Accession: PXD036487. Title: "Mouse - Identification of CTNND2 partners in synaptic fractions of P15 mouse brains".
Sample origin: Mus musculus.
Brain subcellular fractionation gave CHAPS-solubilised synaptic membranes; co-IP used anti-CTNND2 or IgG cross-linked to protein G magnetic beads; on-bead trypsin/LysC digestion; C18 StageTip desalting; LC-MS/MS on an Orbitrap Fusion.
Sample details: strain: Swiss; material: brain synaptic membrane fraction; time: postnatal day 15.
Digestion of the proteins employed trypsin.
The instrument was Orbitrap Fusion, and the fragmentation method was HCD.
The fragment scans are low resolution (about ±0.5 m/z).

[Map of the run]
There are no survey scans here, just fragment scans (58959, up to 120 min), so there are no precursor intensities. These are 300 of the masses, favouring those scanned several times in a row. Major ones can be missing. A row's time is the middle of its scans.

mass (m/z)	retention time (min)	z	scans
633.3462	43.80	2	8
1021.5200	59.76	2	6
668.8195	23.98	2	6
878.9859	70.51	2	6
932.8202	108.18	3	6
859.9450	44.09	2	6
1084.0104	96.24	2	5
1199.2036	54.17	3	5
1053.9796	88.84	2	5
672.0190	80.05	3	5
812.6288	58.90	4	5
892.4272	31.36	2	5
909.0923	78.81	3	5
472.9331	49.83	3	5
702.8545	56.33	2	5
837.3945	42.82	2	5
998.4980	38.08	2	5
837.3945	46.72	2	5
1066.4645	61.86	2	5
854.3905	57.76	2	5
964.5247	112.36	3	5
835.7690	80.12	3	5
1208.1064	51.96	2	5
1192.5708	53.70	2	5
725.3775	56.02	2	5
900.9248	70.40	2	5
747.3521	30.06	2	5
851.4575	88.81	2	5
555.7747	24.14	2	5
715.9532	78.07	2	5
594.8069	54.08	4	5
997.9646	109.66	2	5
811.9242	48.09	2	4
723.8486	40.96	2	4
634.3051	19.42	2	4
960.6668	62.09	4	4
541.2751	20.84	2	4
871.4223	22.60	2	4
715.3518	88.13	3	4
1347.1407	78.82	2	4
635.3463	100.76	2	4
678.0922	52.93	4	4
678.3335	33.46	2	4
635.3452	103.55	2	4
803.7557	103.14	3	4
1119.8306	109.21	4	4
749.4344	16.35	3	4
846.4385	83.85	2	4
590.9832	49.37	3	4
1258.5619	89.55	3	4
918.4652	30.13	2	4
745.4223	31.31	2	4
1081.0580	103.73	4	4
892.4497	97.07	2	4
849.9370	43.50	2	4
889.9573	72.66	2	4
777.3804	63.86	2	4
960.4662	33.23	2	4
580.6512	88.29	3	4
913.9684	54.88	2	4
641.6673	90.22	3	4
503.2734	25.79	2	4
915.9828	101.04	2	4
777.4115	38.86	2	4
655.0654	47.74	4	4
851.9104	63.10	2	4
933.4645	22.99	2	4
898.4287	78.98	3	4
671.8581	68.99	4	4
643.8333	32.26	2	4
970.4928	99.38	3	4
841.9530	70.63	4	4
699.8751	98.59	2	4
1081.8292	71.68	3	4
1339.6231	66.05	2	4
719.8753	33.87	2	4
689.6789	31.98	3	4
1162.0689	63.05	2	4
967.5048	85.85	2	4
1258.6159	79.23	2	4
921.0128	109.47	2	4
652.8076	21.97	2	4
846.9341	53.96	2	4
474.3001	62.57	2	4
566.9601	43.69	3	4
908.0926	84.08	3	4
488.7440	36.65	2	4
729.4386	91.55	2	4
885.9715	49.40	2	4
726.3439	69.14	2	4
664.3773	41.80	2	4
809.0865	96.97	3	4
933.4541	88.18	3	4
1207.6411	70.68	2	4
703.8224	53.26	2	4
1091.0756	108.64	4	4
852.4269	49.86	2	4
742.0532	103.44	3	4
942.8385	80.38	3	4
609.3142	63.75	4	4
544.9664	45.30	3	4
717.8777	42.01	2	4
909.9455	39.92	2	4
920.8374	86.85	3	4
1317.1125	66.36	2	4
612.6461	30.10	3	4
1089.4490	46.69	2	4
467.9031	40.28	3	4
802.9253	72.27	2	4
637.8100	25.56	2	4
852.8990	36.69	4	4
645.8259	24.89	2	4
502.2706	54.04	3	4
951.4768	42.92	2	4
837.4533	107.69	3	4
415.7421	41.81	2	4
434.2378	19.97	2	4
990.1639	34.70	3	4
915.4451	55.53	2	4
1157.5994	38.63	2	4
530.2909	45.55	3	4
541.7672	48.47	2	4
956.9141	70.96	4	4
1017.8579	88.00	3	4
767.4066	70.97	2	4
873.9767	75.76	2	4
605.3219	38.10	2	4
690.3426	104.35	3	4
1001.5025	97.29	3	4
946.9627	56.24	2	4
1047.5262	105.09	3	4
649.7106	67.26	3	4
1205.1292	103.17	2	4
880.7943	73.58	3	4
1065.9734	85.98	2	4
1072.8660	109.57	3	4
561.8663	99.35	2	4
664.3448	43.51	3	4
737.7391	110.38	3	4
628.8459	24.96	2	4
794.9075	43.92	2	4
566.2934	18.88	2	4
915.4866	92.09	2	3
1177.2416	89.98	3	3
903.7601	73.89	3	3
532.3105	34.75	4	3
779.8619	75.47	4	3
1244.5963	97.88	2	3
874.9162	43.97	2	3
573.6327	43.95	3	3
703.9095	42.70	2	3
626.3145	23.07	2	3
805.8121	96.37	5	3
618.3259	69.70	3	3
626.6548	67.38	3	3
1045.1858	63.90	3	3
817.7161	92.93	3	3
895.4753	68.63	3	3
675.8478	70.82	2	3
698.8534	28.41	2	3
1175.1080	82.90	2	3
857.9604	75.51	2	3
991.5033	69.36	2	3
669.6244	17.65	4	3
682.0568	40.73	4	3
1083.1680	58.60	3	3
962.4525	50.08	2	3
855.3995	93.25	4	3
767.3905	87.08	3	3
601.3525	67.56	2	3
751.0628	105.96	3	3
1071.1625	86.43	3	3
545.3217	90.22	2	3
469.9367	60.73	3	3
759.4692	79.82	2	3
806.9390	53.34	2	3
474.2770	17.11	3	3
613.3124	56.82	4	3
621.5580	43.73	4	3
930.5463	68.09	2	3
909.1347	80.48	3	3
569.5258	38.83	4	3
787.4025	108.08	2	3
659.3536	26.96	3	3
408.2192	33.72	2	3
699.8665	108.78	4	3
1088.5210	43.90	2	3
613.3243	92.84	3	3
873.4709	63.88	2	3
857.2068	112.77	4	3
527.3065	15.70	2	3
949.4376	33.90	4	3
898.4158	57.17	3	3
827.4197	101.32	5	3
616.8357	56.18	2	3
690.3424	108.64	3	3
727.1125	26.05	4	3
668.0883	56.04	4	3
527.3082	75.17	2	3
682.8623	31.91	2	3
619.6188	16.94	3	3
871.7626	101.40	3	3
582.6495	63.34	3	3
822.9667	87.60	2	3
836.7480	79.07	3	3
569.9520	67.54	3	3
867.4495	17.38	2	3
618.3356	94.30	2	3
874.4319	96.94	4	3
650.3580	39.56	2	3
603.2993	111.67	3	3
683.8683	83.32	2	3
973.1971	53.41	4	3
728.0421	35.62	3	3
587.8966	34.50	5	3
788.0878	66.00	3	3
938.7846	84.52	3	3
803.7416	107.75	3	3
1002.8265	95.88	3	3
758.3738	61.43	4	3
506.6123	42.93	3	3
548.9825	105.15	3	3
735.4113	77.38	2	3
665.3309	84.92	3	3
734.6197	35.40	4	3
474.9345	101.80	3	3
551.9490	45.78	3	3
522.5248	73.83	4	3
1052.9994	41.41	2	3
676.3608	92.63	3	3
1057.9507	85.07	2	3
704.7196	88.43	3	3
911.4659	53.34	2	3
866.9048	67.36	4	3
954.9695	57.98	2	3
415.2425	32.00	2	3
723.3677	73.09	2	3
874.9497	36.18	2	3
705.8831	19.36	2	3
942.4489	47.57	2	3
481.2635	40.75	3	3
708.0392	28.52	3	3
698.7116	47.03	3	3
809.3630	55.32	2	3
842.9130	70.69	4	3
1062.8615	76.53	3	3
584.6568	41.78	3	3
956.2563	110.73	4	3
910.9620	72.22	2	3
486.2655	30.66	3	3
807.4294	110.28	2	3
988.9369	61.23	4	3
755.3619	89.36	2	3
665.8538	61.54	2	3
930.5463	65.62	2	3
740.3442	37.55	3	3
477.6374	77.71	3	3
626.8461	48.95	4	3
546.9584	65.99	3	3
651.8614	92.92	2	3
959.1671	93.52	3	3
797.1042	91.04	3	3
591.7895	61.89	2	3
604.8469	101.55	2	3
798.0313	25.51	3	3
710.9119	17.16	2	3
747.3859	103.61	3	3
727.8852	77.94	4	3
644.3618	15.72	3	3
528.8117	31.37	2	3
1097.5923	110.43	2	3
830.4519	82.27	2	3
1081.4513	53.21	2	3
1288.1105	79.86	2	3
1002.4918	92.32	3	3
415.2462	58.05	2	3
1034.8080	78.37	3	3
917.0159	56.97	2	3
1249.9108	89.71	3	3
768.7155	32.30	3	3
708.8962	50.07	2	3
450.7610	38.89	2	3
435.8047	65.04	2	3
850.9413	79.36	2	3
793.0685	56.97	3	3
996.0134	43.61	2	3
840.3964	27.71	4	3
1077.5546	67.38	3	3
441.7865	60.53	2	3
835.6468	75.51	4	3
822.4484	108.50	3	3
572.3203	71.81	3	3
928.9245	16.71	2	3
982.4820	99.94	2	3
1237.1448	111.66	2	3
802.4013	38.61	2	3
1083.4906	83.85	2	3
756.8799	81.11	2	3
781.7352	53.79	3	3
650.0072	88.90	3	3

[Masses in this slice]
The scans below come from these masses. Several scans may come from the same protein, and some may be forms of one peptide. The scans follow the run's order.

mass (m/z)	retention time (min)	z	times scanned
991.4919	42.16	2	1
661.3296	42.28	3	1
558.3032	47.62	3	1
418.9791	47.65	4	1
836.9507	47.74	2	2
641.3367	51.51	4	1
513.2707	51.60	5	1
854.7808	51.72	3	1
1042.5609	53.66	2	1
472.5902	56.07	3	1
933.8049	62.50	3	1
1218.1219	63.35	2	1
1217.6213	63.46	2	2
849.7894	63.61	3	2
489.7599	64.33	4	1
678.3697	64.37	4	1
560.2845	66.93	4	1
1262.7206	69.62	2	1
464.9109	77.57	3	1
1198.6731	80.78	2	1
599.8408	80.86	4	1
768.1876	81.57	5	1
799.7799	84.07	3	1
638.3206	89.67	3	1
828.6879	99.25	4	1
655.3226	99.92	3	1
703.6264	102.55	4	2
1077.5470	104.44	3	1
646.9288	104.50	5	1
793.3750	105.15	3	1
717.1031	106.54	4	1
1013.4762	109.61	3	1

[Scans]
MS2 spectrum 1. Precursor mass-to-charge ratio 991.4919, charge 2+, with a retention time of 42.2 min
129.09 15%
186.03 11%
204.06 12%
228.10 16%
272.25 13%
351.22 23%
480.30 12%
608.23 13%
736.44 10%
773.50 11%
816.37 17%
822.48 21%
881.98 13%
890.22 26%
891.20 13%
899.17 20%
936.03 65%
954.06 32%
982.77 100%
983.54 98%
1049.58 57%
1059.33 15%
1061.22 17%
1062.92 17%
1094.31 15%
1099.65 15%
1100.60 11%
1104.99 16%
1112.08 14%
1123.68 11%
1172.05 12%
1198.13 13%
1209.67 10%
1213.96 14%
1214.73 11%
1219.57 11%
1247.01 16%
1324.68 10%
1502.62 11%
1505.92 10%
Peptide: NATNEQDLANRFKEFGK
Confidence in the match: fairly high
Could also be: none
Protein: Catenin alpha-2 (Ctnna2, Q61301)
Fragment assignments:
204.06,y2
351.22,y3
480.30,y4
608.23,y5
1209.67,y10
1324.68,y11
899.17,y15(2+)
186.03,b2
773.50,b7
1502.62,b13
816.37,b14(2+)
129.09,y1-H2O
890.22,b15(2+) or y15-H2O(2+)
982.77,precursor-H2O(2+)

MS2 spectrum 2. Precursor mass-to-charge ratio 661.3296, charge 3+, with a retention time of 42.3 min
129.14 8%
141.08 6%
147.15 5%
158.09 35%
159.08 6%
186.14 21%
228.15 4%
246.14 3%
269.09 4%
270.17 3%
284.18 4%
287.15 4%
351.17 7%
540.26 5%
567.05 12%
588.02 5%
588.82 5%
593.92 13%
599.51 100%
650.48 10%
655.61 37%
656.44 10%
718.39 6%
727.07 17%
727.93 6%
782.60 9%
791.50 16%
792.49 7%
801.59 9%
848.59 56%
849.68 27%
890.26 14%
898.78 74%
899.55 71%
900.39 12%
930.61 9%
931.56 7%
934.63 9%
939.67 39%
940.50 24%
Same neutral mass as scan 1, at another charge and at about the same time. Shared peaks include that scan's b2, y3 and y15(2+).
Peptide: NATNEQDLANRFKEFGK
Confidence in the match: high
Could also be: none
Protein: Catenin alpha-2 (Ctnna2, Q61301)
Fragment assignments:
147.15,y1
351.17,y3
727.07,y12(2+)
791.50,y13(2+)
848.59,y14(2+)
898.78,y15(2+)
934.63,y16(2+)
186.14,b2
287.15,b3
129.14,y1-H2O
782.60,y13-H2O(2+)
269.09,b3-H2O
158.09,a2
593.92,b15(3+) or y15-H2O(3+)
890.26,b15(2+) or y15-H2O(2+)
655.61,precursor-H2O(3+)

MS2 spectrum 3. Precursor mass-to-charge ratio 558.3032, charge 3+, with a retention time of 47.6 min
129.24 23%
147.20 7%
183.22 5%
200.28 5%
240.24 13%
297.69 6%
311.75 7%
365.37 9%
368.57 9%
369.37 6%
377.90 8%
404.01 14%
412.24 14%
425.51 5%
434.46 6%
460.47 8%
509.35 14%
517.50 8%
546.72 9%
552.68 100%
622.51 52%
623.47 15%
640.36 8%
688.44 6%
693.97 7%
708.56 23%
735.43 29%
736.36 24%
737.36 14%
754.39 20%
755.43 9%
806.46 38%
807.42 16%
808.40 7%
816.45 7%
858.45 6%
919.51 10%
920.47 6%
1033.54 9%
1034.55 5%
Peptide: EKGDPLNIAIDKMTK
Confidence in the match: high
Could also be: none
Protein: Catenin alpha-2 (Ctnna2, Q61301)
Fragment assignments:
147.20,y1
735.43,y6
806.46,y7
404.01,y7(2+)
919.51,y8
460.47,y8(2+)
1033.54,y9
622.51,y11(2+)
708.56,y13(2+)
640.36,b6
754.39,b7
377.90,b7(2+)
434.46,b8(2+)
240.24,b2-H2O
412.24,b4-H2O
368.57,y6(2+) or b7-H2O(2+)
552.68,precursor-H2O(3+)
755.43,b7+i
807.42,y7+i

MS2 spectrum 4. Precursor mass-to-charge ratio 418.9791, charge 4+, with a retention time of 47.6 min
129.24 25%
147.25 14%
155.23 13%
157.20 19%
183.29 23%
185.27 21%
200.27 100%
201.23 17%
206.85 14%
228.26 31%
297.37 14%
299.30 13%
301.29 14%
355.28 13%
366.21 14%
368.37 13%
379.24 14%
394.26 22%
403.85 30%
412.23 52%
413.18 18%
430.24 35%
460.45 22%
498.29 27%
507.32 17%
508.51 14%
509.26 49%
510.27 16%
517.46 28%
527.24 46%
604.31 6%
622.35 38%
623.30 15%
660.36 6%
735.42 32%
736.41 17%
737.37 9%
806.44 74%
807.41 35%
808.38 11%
Same neutral mass as scan 3, at another charge and at about the same time. Shared peaks include that scan's y1, y6, y7, y7(2+) and y8(2+).
Peptide: EKGDPLNIAIDKMTK
Confidence in the match: high
Could also be: none
Protein: Catenin alpha-2 (Ctnna2, Q61301)
Fragment assignments:
147.25,y1
379.24,y3
507.32,y4
622.35,y5
735.42,y6
368.37,y6(2+)
806.44,y7
403.85,y7(2+)
460.45,y8(2+)
430.24,b4
527.24,b5
604.31,y5-H2O
412.23,b4-H2O
509.26,b5-H2O
517.46,y9(2+) or b10-H2O(2+)
807.41,y7+i

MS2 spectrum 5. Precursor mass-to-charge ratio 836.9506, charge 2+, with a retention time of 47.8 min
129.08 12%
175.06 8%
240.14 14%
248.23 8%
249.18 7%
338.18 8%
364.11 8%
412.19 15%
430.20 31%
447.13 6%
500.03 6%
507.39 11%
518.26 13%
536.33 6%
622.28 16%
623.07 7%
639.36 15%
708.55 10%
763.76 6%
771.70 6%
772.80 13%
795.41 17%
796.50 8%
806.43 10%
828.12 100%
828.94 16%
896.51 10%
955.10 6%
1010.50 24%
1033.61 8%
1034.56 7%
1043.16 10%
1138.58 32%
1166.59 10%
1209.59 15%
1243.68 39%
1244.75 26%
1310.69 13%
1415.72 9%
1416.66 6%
The same neutral mass as scan 4, at another charge and at about the same time. The peaks in common include scan 4's b4, y4 and y7.
Peptide: EKGDPLNIAIDKMTK
Confidence in the match: high
Could also be: none
Protein: Catenin alpha-2 (Ctnna2, Q61301)
Fragment assignments:
248.23,y2
507.39,y4
806.43,y7
1243.68,y11
1415.72,y13
708.55,y13(2+)
772.80,y14(2+)
430.20,b4
1166.59,b11
129.08,y1-H2O
240.14,b2-H2O
412.19,b4-H2O
1138.58,a11
622.28,y5 or b6-H2O
828.12,precursor-H2O(2+)
1244.75,y11+i
1416.66,y13+i

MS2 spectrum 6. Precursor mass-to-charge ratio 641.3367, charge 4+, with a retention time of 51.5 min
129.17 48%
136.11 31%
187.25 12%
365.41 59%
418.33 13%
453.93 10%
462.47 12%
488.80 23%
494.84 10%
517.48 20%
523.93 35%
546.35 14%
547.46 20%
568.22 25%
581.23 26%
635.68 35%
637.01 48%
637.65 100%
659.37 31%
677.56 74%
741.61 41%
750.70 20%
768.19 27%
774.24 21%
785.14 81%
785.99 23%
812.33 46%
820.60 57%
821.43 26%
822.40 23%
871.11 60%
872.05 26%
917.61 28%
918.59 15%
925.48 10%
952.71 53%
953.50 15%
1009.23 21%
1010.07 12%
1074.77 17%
Peptide: KNATMLYTASQAFLRHPDVAATR
Confidence in the match: high
Could also be: none
Protein: Catenin alpha-2 (Ctnna2, Q61301)
Fragment assignments:
418.33,y4
517.48,y5
365.41,y7(2+)
677.56,y12(2+)
741.61,y13(2+)
494.84,y13(3+)
785.14,y14(2+)
523.93,y14(3+)
820.60,y15(2+)
547.46,y15(3+)
871.11,y16(2+)
581.23,y16(3+)
952.71,y17(2+)
635.68,y17(3+)
1009.23,y18(2+)
1074.77,y19(2+)
750.70,y20(3+)
774.24,y21(3+)
812.33,y22(3+)
546.35,b5
659.37,b6
462.47,b8(2+)
917.61,b16(2+)
637.01,precursor-H2O(4+)
136.11,Imm-Y

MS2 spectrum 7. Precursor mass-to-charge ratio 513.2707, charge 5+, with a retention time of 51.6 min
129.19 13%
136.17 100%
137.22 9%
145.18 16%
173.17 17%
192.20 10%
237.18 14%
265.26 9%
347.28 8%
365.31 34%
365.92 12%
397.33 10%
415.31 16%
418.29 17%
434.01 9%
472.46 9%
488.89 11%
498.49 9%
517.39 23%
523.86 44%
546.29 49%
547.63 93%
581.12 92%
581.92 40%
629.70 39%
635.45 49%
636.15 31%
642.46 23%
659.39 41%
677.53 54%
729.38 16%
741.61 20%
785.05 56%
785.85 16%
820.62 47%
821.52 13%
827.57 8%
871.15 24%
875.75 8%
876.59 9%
Same neutral mass as scan 6, at another charge and at about the same time. The peaks in common include that scan's y13(2+), y14(2+), y14(3+), y15(2+), y15(3+), y16(2+), y16(3+) and y17(3+).
Peptide: KNATMLYTASQAFLRHPDVAATR
Confidence in the match: high
Could also be: none
Protein: Catenin alpha-2 (Ctnna2, Q61301)
Fragment assignments:
347.28,y3
418.29,y4
517.39,y5
729.38,y7
365.31,y7(2+)
434.01,y8(2+)
677.53,y12(2+)
741.61,y13(2+)
785.05,y14(2+)
523.86,y14(3+)
820.62,y15(2+)
547.63,y15(3+)
871.15,y16(2+)
581.12,y16(3+)
635.45,y17(3+)
415.31,b4
546.29,b5
659.39,b6
397.33,b4-H2O
136.17,Imm-Y

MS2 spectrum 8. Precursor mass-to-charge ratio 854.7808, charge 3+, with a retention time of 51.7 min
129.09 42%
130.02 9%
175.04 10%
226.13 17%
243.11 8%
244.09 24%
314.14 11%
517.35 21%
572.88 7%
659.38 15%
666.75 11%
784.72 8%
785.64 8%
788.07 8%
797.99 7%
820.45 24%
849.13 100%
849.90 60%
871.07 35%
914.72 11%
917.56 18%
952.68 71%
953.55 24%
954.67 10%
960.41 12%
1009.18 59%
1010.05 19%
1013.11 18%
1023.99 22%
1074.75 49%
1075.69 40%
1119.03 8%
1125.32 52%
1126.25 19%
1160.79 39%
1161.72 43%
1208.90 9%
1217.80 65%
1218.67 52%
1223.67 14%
The same neutral mass as scan 6, at another charge and at about the same time. Recurring here: that scan's b16(2+), y5, y14(2+), y15(2+), y16(2+), y17(2+), y18(2+) and y19(2+).
Peptide: KNATMLYTASQAFLRHPDVAATR
Confidence in the match: high
Could also be: none
Protein: Catenin alpha-2 (Ctnna2, Q61301)
Fragment assignments:
175.04,y1
517.35,y5
784.72,y14(2+)
820.45,y15(2+)
871.07,y16(2+)
952.68,y17(2+)
1009.18,y18(2+)
1074.75,y19(2+)
1125.32,y20(2+)
1160.79,y21(2+)
1217.80,y22(2+)
243.11,b2
314.14,b3
659.38,b6
917.56,b16(2+)
1023.99,b18(2+)
1208.90,y22-H2O(2+)
226.13,b2-NH3

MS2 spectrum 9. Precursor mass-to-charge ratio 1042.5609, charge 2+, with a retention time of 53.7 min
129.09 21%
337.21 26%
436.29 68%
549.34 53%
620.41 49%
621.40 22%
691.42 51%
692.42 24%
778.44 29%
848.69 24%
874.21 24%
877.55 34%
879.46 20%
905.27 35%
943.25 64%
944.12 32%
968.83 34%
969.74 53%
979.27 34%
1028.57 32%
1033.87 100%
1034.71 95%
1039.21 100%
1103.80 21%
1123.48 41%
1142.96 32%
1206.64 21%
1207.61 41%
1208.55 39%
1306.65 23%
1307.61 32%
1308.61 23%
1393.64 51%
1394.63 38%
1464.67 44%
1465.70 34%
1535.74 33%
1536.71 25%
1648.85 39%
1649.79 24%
Peptide: KAHVLAASVEQATQNFLEK
Confidence in the match: high
Could also be: none
Protein: Catenin alpha-2 (Ctnna2, Q61301)
Fragment assignments:
879.46,y7
1207.61,y10
1306.65,y11
1393.64,y12
1464.67,y13
1535.74,y14
1648.85,y15
874.21,y16(2+)
943.25,y17(2+)
337.21,b3
436.29,b4
549.34,b5
620.41,b6
691.42,b7
877.55,b9
848.69,b16(2+)
905.27,b17(2+)
129.09,y1-H2O
778.44,y6 or b8
969.74,b18(2+) or y18-H2O(2+)
1033.87,precursor-H2O(2+)
621.40,b6+i
692.42,b7+i
1208.55,y10+i
1394.63,y12+i
1465.70,y13+i
1536.71,y14+i
1649.79,y15+i

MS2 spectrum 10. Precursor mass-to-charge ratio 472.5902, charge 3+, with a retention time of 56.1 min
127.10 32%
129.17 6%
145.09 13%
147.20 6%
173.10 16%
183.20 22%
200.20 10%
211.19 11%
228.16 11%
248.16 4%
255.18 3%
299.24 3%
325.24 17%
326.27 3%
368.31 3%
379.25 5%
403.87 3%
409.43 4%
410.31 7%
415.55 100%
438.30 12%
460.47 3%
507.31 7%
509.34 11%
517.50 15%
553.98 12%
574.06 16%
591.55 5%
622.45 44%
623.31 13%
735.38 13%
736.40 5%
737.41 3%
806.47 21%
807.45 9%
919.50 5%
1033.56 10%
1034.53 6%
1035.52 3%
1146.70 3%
Compared with scan 5, this peptide measures about 257.14 Da lighter. Recurring here: scan 5's y2, y4 and y7. Shifted by that mass: that scan's b4 to 173.10 (b2 here).
Peptide: GDPLNIAIDKMTK
Confidence in the match: high
Could also be: none
Protein: Catenin alpha-2 (Ctnna2, Q61301)
Fragment assignments:
147.20,y1
248.16,y2
379.25,y3
507.31,y4
735.38,y6
368.31,y6(2+)
806.47,y7
403.87,y7(2+)
919.50,y8
460.47,y8(2+)
1033.56,y9
517.50,y9(2+)
1146.70,y10
574.06,y10(2+)
415.55,y11(3+)
173.10,b2
129.17,y1-H2O
145.09,a2
622.45,y11(2+) or y5
736.40,y6+i
807.45,y7+i
1034.53,y9+i

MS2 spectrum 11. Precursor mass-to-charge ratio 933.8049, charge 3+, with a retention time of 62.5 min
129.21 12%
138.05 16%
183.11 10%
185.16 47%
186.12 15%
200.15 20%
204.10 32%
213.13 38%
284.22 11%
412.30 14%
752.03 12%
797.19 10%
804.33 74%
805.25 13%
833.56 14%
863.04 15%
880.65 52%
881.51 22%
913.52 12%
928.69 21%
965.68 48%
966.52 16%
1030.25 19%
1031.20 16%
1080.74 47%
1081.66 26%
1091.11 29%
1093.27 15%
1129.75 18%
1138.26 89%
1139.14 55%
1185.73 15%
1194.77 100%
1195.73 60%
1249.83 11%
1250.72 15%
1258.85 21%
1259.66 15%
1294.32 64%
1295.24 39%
Peptide: LVAQLDTEGIGSLGPGYEDRHIAMEK
Confidence in the match: fairly high
Could also be: none
Protein: Immunoglobulin superfamily member 8 (Igsf8, Q8R366)
Fragment assignments:
204.10,y3(2+)
752.03,y13(2+)
880.65,y16(2+)
965.68,y18(2+)
1030.25,y19(2+)
1080.74,y20(2+)
1138.26,y21(2+)
1194.77,y22(2+)
1258.85,y23(2+)
1294.32,y24(2+)
213.13,b2
284.22,b3
412.30,b4
129.21,y1-H2O
1185.73,y22-H2O(2+)
1249.83,y23-H2O(2+)
185.16,a2

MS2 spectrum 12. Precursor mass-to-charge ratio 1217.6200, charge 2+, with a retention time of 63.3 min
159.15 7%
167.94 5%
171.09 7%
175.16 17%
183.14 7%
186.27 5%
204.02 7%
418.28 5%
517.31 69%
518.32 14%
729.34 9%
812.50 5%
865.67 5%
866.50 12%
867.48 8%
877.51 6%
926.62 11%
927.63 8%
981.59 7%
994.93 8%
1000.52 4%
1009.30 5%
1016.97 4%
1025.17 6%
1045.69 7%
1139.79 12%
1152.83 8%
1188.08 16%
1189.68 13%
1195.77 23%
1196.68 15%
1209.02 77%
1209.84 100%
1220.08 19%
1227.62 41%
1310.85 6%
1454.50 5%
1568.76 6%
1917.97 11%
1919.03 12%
Relative to scan 8, this peptide measures about 128.10 Da lighter. Recurring here: scan 8's y1 and y5. Moved by the same mass: that scan's b3 to 186.27 (b2 here).
Peptide: NATMLYTASQAFLRHPDVAATR
Confidence in the match: fairly high
Could also be: none
Protein: Catenin alpha-2 (Ctnna2, Q61301)
Fragment assignments:
175.16,y1
517.31,y5
729.34,y7
186.27,b2
1568.76,b14
1917.97,b17
866.50,y8 or b8
1209.02,precursor-H2O(2+)
518.32,y5+i
1919.03,b17+i

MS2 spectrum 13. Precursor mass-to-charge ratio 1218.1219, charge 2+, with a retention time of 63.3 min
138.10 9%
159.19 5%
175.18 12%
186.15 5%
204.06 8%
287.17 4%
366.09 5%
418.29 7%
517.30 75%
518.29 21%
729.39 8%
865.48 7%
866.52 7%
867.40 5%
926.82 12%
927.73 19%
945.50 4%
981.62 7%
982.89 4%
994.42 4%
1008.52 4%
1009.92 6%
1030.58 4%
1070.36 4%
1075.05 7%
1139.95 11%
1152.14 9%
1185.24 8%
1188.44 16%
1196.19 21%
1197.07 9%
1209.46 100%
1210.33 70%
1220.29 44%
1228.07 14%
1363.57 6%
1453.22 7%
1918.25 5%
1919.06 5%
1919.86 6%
Peptide: NATMLYTASQAFLRHPDVAATR isolated at M+1
Confidence in the match: fairly high
Could also be: none
Protein: Catenin alpha-2 (Ctnna2, Q61301)
Fragment assignments:
175.18,y1
517.30,y5
729.39,y7
1075.05,y19(2+)
186.15,b2
287.17,b3
1209.46,precursor-NH3(2+)
518.29,y5+i

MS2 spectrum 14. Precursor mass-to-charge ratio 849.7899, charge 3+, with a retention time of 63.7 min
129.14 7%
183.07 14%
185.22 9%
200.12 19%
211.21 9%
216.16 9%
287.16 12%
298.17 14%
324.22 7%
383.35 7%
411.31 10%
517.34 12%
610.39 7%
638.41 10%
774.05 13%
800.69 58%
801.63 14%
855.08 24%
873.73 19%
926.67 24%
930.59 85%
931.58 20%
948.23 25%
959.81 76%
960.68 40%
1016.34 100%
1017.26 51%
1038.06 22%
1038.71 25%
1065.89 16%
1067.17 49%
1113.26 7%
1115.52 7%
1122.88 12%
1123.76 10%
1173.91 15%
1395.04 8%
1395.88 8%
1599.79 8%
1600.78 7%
Peptide: TTTNVLGDSLGAGIVEHLSRHELK
Confidence in the match: fairly high
Could also be: none
Protein: Excitatory amino acid transporter 1 (Slc1a3, P56564)
Fragment assignments:
873.73,y16(2+)
930.59,y17(2+)
959.81,y18(2+)
1016.34,y19(2+)
1065.89,y20(2+)
1122.88,y21(2+)
517.34,b5
129.14,y1-H2O
185.22,b2-H2O

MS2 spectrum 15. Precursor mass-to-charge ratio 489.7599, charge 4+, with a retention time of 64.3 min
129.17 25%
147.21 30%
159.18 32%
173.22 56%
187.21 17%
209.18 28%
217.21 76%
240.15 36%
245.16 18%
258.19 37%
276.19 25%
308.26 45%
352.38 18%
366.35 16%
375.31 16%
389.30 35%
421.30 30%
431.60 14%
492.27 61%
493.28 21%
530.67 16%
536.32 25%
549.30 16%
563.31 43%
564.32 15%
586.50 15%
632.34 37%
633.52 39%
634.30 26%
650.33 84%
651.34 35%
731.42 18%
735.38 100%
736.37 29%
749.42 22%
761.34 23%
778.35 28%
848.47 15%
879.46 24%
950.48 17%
Compared with scan 9, the neutral mass is about 128.10 Da lighter. The peaks in common include scan 9's y7. Shifted by that mass: scan 9's b3 to 209.18 (b2 here), b4 to 308.26 (b3 here), b5 to 421.30 (b4 here), b6 to 492.27 (b5 here), b7 to 563.31 (b6 here).
Peptide: AHVLAASVEQATQNFLEK
Confidence in the match: high
Could also be: none
Protein: Catenin alpha-2 (Ctnna2, Q61301)
Fragment assignments:
147.21,y1
276.19,y2
389.30,y3
536.32,y4
778.35,y6
879.46,y7
950.48,y8
209.18,b2
308.26,b3
421.30,b4
492.27,b5
563.31,b6
749.42,b8
375.31,b8(2+)
129.17,y1-H2O
258.19,y2-H2O
761.34,y6-NH3
731.42,b8-H2O
632.34,b7-H2O or y5-H2O
650.33,y5 or b7
493.28,b5+i
564.32,b6+i

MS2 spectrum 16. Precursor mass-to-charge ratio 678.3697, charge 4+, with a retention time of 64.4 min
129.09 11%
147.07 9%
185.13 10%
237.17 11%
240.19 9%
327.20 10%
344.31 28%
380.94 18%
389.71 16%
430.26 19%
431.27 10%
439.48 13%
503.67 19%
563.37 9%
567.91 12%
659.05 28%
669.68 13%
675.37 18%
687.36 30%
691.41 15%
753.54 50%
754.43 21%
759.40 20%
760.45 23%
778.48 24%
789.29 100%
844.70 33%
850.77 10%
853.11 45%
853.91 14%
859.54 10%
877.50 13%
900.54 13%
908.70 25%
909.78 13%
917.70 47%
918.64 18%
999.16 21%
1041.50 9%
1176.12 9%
Peptide: KAHVLAASVEQATQNFLEKGEQIAK
Confidence in the match: fairly high
Could also be: none
Protein: Catenin alpha-2 (Ctnna2, Q61301)
Fragment assignments:
147.07,y1
753.54,y13(2+)
789.29,y14(2+)
853.11,y15(2+)
917.70,y16(2+)
759.40,y21(3+)
691.41,b7
778.48,b8
389.71,b8(2+)
877.50,b9
439.48,b9(2+)
503.67,b10(2+)
567.91,b11(2+)
129.09,y1-H2O
908.70,y16-H2O(2+)
760.45,b8-H2O
859.54,b9-H2O

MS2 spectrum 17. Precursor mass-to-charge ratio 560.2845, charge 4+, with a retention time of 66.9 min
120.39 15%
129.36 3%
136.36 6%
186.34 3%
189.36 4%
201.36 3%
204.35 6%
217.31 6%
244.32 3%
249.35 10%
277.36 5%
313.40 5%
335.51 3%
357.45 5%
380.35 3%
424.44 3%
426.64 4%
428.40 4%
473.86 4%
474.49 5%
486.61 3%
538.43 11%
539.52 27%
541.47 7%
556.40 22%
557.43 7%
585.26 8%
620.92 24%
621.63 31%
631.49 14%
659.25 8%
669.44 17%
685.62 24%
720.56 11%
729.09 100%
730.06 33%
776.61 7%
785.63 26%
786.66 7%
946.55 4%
Peptide: QALQDLLSEYMNNTGRKEK
Confidence in the match: fairly high
Could also be: none
Protein: Catenin alpha-2 (Ctnna2, Q61301)
Fragment assignments:
946.55,y8
473.86,y8(2+)
539.52,y9(2+)
620.92,y10(2+)
685.62,y11(2+)
729.09,y12(2+)
785.63,y13(2+)
556.40,b5
669.44,b6
538.43,b5-H2O
557.43,b5+i

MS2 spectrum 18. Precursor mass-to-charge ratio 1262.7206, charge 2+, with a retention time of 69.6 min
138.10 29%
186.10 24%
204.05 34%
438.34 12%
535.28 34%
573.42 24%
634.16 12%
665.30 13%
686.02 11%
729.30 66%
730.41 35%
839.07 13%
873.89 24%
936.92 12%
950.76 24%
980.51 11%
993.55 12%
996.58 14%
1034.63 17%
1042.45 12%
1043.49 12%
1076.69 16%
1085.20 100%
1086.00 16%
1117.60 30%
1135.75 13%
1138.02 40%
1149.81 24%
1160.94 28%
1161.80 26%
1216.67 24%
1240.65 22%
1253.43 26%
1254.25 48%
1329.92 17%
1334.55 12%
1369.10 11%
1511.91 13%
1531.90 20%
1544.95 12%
Peptide: LLEPLVTQVTTLVNTSNKGPSGKK
Confidence in the match: fairly high
Could also be: none
Protein: Catenin alpha-2 (Ctnna2, Q61301)
Fragment assignments:
573.42,y6
1117.60,y11
1216.67,y12
1329.92,y13
1531.90,y15
1085.20,y21(2+)
1149.81,y22(2+)
993.55,b9
1076.69,b10-H2O
665.30,y13(2+) or b6

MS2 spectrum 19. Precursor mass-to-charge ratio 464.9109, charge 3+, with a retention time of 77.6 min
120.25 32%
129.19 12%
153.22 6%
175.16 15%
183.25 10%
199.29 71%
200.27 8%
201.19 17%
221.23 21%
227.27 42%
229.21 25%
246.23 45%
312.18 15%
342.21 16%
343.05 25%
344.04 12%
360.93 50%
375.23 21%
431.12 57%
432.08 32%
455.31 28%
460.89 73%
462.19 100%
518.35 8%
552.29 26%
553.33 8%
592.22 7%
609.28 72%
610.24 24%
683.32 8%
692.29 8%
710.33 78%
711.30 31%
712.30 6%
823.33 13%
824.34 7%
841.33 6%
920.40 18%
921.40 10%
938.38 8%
Peptide: IILDPMTFSEAR
Confidence in the match: high
Could also be: none
Protein: Catenin alpha-2 (Ctnna2, Q61301)
Fragment assignments:
175.16,y1
246.23,y2
375.23,y3
462.19,y4
609.28,y5
710.33,y6
841.33,y7
938.38,y8
227.27,b2
455.31,b4
552.29,b5
683.32,b6
342.21,b6(2+)
229.21,y2-NH3
592.22,y5-NH3
692.29,y6-H2O
920.40,y8-H2O
460.89,y8-H2O(2+)
518.35,y9-H2O(2+)
199.29,a2
120.25,Imm-F
553.33,b5+i
610.24,y5+i
711.30,y6+i
921.40,y8-H2O+i

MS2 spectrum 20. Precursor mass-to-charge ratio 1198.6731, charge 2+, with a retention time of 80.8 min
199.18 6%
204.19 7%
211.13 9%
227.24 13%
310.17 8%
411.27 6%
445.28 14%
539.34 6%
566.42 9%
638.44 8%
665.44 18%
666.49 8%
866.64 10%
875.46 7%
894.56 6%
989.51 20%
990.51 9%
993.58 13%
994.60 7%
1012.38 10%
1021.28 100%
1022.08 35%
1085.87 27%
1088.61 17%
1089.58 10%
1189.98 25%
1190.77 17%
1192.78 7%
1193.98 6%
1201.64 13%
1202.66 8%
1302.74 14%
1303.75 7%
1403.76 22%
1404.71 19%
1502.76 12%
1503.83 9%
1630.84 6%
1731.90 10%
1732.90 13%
Relative to scan 18, the neutral mass is about 128.10 Da lighter. Recurring here: that scan's b9. Shifted by that mass: that scan's y6 to 445.28 (y5 here), y11 to 989.51 (y10 here), y12 to 1088.61 (y11 here), y13 to 1201.64 (y12 here), y15 to 1403.76 (y14 here).
Peptide: LLEPLVTQVTTLVNTSNKGPSGK
Confidence in the match: high
Could also be: none
Protein: Catenin alpha-2 (Ctnna2, Q61301)
Fragment assignments:
204.19,y2
445.28,y5
875.46,y9
989.51,y10
1088.61,y11
1201.64,y12
1302.74,y13
1403.76,y14
1502.76,y15
1630.84,y16
1731.90,y17
1021.28,y20(2+)
1085.87,y21(2+)
227.24,b2
566.42,b5
665.44,b6
894.56,b8
993.58,b9
199.18,a2
866.64,y17(2+) or a8
1189.98,precursor-H2O(2+)
666.49,b6+i
990.51,y10+i
994.60,b9+i
1089.58,y11+i
1202.66,y12+i
1303.75,y13+i
1404.71,y14+i
1503.83,y15+i
1732.90,y17+i

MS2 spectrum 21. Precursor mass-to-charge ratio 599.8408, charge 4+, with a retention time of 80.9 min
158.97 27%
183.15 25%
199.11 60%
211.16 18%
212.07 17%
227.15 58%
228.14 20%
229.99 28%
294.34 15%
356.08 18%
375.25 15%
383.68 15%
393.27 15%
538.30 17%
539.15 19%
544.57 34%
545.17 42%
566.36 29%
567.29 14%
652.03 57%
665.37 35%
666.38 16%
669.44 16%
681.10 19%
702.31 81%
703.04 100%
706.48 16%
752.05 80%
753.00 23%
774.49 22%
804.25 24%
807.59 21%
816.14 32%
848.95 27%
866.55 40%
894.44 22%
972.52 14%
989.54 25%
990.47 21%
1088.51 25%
Same neutral mass as scan 20, in a different charge state and at about the same time. Shared peaks include scan 20's b2, b5, b6, b8, y10 and y11.
Peptide: LLEPLVTQVTTLVNTSNKGPSGK
Confidence in the match: high
Could also be: none
Protein: Catenin alpha-2 (Ctnna2, Q61301)
Fragment assignments:
774.49,y8
989.54,y10
1088.51,y11
545.17,y11(2+)
652.03,y13(2+)
702.31,y14(2+)
752.05,y15(2+)
816.14,y16(2+)
866.55,y17(2+)
972.52,y19(2+)
681.10,y20(3+)
227.15,b2
356.08,b3
566.36,b5
665.37,b6
383.68,b7(2+)
894.44,b8
669.44,y7-H2O
199.11,a2
538.30,a5 or y16-H2O(3+)
567.29,b5+i
666.38,b6+i

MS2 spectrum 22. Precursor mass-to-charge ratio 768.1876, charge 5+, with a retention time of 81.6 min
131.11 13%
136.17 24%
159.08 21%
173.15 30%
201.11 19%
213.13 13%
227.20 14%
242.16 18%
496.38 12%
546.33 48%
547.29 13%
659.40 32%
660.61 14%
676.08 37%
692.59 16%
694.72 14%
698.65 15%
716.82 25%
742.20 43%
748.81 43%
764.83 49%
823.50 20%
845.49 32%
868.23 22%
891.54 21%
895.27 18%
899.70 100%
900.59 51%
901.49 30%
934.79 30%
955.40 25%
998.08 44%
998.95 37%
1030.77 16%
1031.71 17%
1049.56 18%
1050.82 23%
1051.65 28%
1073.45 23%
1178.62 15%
Peptide: LQGAHLTSILSHEEQMFVNRVGHDYQWIGLNDK isolated at M+1
Confidence in the match: fairly high
Could also be: none
Protein: Versican core protein (Vcan, Q62059)
Fragment assignments:
546.33,y5
659.40,y6
845.49,y7
934.79,y23(3+)
242.16,b2
998.08,b26(3+)
694.72,b13(2+) or y11(2+)
955.40,b25(3+) or y8-H2O
136.17,Imm-Y
159.08,Imm-W
547.29,y5+i

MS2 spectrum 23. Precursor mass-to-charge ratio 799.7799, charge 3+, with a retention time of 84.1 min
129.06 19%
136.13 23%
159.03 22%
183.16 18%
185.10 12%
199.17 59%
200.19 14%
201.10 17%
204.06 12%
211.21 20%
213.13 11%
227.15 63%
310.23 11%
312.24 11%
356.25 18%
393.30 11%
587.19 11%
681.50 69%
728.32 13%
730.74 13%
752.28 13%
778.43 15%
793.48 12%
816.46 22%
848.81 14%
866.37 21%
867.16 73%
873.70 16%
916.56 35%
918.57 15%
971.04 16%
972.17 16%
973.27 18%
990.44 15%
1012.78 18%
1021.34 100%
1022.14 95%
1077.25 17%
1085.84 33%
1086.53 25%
Peptide: LLEPLVTQVTTLVN[+0.9840]TSNKGPSGK
Confidence in the match: low
Could also be: LLEPLVTQVTTLVNTSN[+0.9840]KGPSGK (very low)
The site of the modification is ambiguous.
Protein: Catenin alpha-2 (Ctnna2, Q61301), if the peptide is right
Fragment assignments under the best match:
204.06,y2
990.44,y10
752.28,y15(2+)
816.46,y16(2+)
867.16,y17(2+)
916.56,y18(2+)
973.27,y19(2+)
1021.34,y20(2+)
681.50,y20(3+)
1085.84,y21(2+)
227.15,b2
356.25,b3
129.06,y1-H2O
1012.78,y20-H2O(2+)
1077.25,y21-H2O(2+)
199.17,a2

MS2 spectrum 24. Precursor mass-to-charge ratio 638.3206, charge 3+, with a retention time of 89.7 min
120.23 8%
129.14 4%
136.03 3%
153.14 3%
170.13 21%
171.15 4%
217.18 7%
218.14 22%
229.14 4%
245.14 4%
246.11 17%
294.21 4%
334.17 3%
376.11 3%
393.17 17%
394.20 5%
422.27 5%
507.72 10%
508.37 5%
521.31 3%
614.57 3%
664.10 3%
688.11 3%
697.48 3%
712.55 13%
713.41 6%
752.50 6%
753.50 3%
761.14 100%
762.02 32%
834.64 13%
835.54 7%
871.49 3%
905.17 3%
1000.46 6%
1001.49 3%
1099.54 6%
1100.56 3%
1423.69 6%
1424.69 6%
Peptide: NMFPPNLVEACFKQFK
Confidence in the match: high
Could also be: none
Protein: Excitatory amino acid transporter 1 (Slc1a3, P56564) (or a close relative)
Fragment assignments:
294.21,y2
422.27,y3
697.48,y5
871.49,y7
1000.46,y8
1099.54,y9
664.10,y11(2+)
1423.69,y12
712.55,y12(2+)
761.14,y13(2+)
507.72,y13(3+)
834.64,y14(2+)
246.11,b2
393.17,b3
129.14,y1-H2O
229.14,b2-NH3
376.11,b3-NH3
218.14,a2
120.23,Imm-F
394.20,b3+i
1001.49,y8+i
1100.56,y9+i
1424.69,y12+i

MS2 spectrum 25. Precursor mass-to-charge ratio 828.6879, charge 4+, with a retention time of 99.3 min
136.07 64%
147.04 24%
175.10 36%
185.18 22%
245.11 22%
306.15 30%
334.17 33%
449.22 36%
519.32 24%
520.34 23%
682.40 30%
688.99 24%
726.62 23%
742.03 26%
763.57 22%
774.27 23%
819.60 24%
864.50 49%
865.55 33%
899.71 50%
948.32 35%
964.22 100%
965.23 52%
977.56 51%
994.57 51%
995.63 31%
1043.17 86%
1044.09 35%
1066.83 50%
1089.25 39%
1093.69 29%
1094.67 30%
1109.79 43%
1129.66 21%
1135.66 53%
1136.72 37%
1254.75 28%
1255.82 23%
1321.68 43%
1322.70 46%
Peptide: MLIKEYHILLPMSLDEYQVAQLYMIQK isolated at M+1
Confidence in the match: fairly high
Could also be: none
Protein: Membrane-associated phosphatidylinositol transfer protein 1 (Pitpnm1, O35954)
Fragment assignments:
147.04,y1
519.32,y4
682.40,y5
994.57,y8
1093.69,y9
245.11,b2
1254.75,b10
742.03,b12(2+)
964.22,b16(2+)
1109.79,b18(2+)
899.71,b15(2+) or y22(3+)
136.07,Imm-Y
995.63,y8+i
1255.82,b10+i

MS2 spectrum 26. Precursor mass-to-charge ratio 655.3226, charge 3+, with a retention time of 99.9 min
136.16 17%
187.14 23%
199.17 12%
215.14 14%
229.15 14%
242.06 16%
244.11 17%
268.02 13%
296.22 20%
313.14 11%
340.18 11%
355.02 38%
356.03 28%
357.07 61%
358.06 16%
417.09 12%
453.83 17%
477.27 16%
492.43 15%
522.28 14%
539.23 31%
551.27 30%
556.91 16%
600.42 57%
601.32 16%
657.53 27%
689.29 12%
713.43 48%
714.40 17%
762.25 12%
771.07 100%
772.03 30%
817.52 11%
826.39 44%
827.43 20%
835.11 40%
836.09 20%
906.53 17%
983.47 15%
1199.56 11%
Peptide: [-17.0265]-QALQDLLSEYMNNTGRK
Confidence in the match: fairly high
Could also be: none
Protein: Catenin alpha-2 (Ctnna2, Q61301)
Fragment assignments:
689.29,y6
983.47,y8
492.43,y8(2+)
556.91,y9(2+)
1199.56,y10
600.42,y10(2+)
713.43,y12(2+)
771.07,y13(2+)
835.11,y14(2+)
296.22,b3
539.23,b5
522.28,b5-NH3
268.02,a3
136.16,Imm-Y

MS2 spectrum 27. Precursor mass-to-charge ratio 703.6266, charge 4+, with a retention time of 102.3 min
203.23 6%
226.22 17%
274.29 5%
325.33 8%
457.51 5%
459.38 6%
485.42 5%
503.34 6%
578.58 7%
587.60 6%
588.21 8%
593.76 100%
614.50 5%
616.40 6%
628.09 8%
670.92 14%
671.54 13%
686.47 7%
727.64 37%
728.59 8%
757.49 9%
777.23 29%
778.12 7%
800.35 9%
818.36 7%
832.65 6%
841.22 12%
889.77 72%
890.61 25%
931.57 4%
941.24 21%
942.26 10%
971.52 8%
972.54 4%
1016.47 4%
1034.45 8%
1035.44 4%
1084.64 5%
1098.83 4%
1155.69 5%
Peptide: MAATQIDSLCPQVINAALTLAARPQSK
Confidence in the match: high
Could also be: none
Protein: Catenin alpha-2 (Ctnna2, Q61301)
Fragment assignments:
459.38,y4
686.47,y6
757.49,y7
1084.64,y10
1155.69,y11
578.58,y11(2+)
727.64,y14(2+)
777.23,y15(2+)
841.22,y16(2+)
889.77,y17(2+)
593.76,y17(3+)
941.24,y18(2+)
628.09,y18(3+)
1098.83,y21(2+)
203.23,b2
274.29,b3
503.34,b5
616.40,b6
818.36,b8
931.57,b9
1034.45,b10
800.35,b8-H2O
1016.47,b10-H2O
670.92,y13(2+) or b13-H2O(2+)
1035.44,b10+i

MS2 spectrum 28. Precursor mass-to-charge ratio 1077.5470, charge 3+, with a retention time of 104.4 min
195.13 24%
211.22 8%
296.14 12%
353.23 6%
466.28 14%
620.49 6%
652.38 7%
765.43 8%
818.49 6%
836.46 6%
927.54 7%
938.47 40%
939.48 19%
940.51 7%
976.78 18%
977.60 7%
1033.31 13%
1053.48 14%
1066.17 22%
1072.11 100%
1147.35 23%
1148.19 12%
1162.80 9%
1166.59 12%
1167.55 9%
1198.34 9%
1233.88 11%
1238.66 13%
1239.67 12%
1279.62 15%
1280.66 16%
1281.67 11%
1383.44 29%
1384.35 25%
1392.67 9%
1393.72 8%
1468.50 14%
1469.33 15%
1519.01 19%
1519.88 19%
Peptide: GHTGIGELAAALNEFDNKIILDPMTFSEAR
Confidence in the match: fairly high
Could also be: none
Protein: Catenin alpha-2 (Ctnna2, Q61301)
Fragment assignments:
938.47,y8
1053.48,y9
1166.59,y10
1279.62,y11
1392.67,y12
1162.80,y20(2+)
1198.34,y21(2+)
1233.88,y22(2+)
1383.44,y25(2+)
1468.50,y27(2+)
1519.01,y28(2+)
195.13,b2
296.14,b3
353.23,b4
466.28,b5
652.38,b7
765.43,b8
836.46,b9
976.78,b19(2+)
1033.31,b20(2+)
1147.35,b22(2+)
818.49,b9-H2O
939.48,y8+i
1167.55,y10+i
1393.72,y12+i

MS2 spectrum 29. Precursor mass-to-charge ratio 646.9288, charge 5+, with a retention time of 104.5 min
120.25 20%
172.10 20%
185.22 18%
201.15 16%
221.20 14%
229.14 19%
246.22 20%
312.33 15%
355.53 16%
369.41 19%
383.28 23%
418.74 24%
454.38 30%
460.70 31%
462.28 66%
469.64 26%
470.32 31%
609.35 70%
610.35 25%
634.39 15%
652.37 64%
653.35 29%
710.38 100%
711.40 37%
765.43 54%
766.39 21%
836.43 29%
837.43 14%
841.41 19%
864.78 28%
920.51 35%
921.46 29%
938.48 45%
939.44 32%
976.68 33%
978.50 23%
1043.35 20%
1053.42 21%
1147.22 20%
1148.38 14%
Same neutral mass as scan 28, at another charge and at about the same time. Shared peaks include that scan's b7, b8, b9, b19(2+), b22(2+), y8 and y9.
Peptide: GHTGIGELAAALNEFDNKIILDPMTFSEAR
Confidence in the match: fairly high
Could also be: none
Protein: Catenin alpha-2 (Ctnna2, Q61301)
Fragment assignments:
246.22,y2
462.28,y4
609.35,y5
710.38,y6
841.41,y7
938.48,y8
1053.42,y9
652.37,b7
765.43,b8
383.28,b8(2+)
836.43,b9
418.74,b9(2+)
454.38,b10(2+)
978.50,b11
976.68,b19(2+)
1147.22,b22(2+)
229.14,y2-NH3
634.39,b7-H2O
120.25,Imm-F
610.35,y5+i
653.35,b7+i
711.40,y6+i
766.39,b8+i
837.43,b9+i
939.44,y8+i

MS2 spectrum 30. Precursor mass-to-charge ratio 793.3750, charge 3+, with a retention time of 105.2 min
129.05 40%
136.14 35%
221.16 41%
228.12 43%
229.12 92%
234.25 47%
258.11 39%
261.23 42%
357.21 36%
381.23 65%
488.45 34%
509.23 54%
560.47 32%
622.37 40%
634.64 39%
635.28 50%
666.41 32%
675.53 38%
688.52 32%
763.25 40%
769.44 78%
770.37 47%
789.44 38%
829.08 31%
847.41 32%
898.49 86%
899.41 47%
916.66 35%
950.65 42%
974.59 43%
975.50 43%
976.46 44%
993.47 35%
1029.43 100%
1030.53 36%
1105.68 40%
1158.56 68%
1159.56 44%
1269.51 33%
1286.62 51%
Peptide: FMENLQTEVQEMEFLQFSK
Confidence in the match: high
Could also be: none
Protein: Calcium uptake protein 2, mitochondrial (Micu2, Q8CD10)
Fragment assignments:
234.25,y2
381.23,y3
509.23,y4
622.37,y5
769.44,y6
898.49,y7
1029.43,y8
1158.56,y9
1286.62,y10
635.28,b5
763.25,b6
993.47,b8
675.53,b11(2+)
847.41,b7-NH3
976.46,b8-NH3
666.41,b11-H2O(2+)
770.37,y6+i
899.41,y7+i
1030.53,y8+i
1159.56,y9+i

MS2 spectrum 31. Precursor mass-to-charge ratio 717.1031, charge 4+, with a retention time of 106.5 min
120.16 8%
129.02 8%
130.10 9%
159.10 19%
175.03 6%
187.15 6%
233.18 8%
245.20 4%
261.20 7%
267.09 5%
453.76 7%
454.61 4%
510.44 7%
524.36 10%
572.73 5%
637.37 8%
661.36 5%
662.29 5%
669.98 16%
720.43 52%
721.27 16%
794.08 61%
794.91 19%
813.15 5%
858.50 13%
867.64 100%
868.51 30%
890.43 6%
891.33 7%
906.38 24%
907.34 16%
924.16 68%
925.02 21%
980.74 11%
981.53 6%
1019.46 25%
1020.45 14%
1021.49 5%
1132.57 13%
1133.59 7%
Peptide: KEDFAEWLLFFTNTENKDIYWR
Confidence in the match: fairly high
Could also be: none
Protein: Calcium uptake protein 2, mitochondrial (Micu2, Q8CD10)
Fragment assignments:
175.03,y1
524.36,y3
637.37,y4
669.98,y10(2+)
794.08,y12(2+)
867.64,y13(2+)
924.16,y14(2+)
980.74,y15(2+)
187.15,b3(2+)
906.38,b7
453.76,b7(2+)
1019.46,b8
510.44,b8(2+)
1132.57,b9
858.50,y13-H2O(2+)
720.43,y11(2+) or b6
120.16,Imm-F
159.10,Imm-W
907.34,b7+i
1020.45,b8+i
1133.59,b9+i

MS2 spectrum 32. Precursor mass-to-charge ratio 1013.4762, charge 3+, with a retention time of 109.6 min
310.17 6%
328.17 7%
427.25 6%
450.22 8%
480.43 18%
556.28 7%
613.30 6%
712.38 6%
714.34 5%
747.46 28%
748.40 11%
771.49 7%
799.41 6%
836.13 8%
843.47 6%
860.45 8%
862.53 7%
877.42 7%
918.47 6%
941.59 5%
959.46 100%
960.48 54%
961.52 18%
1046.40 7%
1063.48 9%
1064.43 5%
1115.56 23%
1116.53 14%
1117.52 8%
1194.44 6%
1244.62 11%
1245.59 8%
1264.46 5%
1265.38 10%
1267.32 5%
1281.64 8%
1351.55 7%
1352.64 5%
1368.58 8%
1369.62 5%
Peptide: WNSNDFIDAFASPTEVEGVPDPTVMATK
Confidence in the match: fairly high
Could also be: none
Protein: Membrane-associated phosphatidylinositol transfer protein 1 (Pitpnm1, O35954)
Fragment assignments:
450.22,y4
747.46,y7
862.53,y8
959.46,y9
480.43,y9(2+)
1115.56,y11
1244.62,y12
836.13,y16(2+)
877.42,b7
1063.48,b9
1281.64,b11
1368.58,b12
941.59,y9-H2O
860.45,b7-NH3
1046.40,b9-NH3
1264.46,b11-NH3
748.40,y7+i
960.48,y9+i
1064.43,b9+i
1116.53,y11+i

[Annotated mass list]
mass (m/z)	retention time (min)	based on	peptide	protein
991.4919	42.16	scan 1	NATNEQDLANRFKEFGK	Ctnna2
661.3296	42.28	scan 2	NATNEQDLANRFKEFGK	Ctnna2
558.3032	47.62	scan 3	EKGDPLNIAIDKMTK	Ctnna2
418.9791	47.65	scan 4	EKGDPLNIAIDKMTK	Ctnna2
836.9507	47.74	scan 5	EKGDPLNIAIDKMTK	Ctnna2
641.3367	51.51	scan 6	KNATMLYTASQAFLRHPDVAATR	Ctnna2
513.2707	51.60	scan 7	KNATMLYTASQAFLRHPDVAATR	Ctnna2
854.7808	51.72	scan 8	KNATMLYTASQAFLRHPDVAATR	Ctnna2
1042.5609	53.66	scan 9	KAHVLAASVEQATQNFLEK	Ctnna2
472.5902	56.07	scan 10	GDPLNIAIDKMTK	Ctnna2
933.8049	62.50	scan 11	LVAQLDTEGIGSLGPGYEDRHIAMEK	Igsf8
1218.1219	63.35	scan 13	NATMLYTASQAFLRHPDVAATR isolated at M+1	Ctnna2
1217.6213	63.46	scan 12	NATMLYTASQAFLRHPDVAATR	Ctnna2
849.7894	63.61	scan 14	TTTNVLGDSLGAGIVEHLSRHELK	Slc1a3
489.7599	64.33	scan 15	AHVLAASVEQATQNFLEK	Ctnna2
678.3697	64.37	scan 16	KAHVLAASVEQATQNFLEKGEQIAK	Ctnna2
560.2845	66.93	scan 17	QALQDLLSEYMNNTGRKEK	Ctnna2
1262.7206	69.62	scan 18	LLEPLVTQVTTLVNTSNKGPSGKK	Ctnna2
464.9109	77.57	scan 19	IILDPMTFSEAR	Ctnna2
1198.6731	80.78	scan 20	LLEPLVTQVTTLVNTSNKGPSGK	Ctnna2
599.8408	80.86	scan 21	LLEPLVTQVTTLVNTSNKGPSGK	Ctnna2
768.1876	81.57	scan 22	LQGAHLTSILSHEEQMFVNRVGHDYQWIGLNDK isolated at M+1	Vcan
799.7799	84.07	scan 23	LLEPLVTQVTTLVN[+0.9840]TSNKGPSGK (only a guess)	Ctnna2, if the peptide is right
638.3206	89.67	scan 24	NMFPPNLVEACFKQFK	Slc1a3 (or a close relative)
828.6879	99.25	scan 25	MLIKEYHILLPMSLDEYQVAQLYMIQK isolated at M+1	Pitpnm1
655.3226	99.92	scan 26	[-17.0265]-QALQDLLSEYMNNTGRK	Ctnna2
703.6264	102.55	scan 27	MAATQIDSLCPQVINAALTLAARPQSK	Ctnna2
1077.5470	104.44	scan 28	GHTGIGELAAALNEFDNKIILDPMTFSEAR	Ctnna2
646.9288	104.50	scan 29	GHTGIGELAAALNEFDNKIILDPMTFSEAR	Ctnna2
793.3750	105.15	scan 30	FMENLQTEVQEMEFLQFSK	Micu2
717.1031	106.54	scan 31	KEDFAEWLLFFTNTENKDIYWR	Micu2
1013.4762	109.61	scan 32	WNSNDFIDAFASPTEVEGVPDPTVMATK	Pitpnm1

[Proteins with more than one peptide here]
- Scans 1, 2, 3, 4, 5, 6, 7, 8, 9, 10, 12, 13, 15, 16, 17, 18, 19, 20, 21, 26, 27, 28 and 29: 15 peptides of Catenin alpha-2 (Ctnna2, Q61301). These scans cover residues 27-50, 56-80, 165-181, 215-237, 269-298, 340-371 and 450-476 of its 953 residues. Scan 23 may belong here too.
- Scans 14 and 24: 2 peptides of Excitatory amino acid transporter 1 (Slc1a3, P56564). These scans cover residues 176-191 and 480-503 of its 543 residues. 1 of the peptides could also come from a close relative.
- Scans 25 and 32: 2 peptides of Membrane-associated phosphatidylinositol transfer protein 1 (Pitpnm1, O35954). These scans cover residues 1-27 and 371-398 of its 1243 residues.
- Scans 30 and 31: 2 peptides of Calcium uptake protein 2, mitochondrial (Micu2, Q8CD10). These scans cover residues 252-270 and 277-298 of its 432 residues.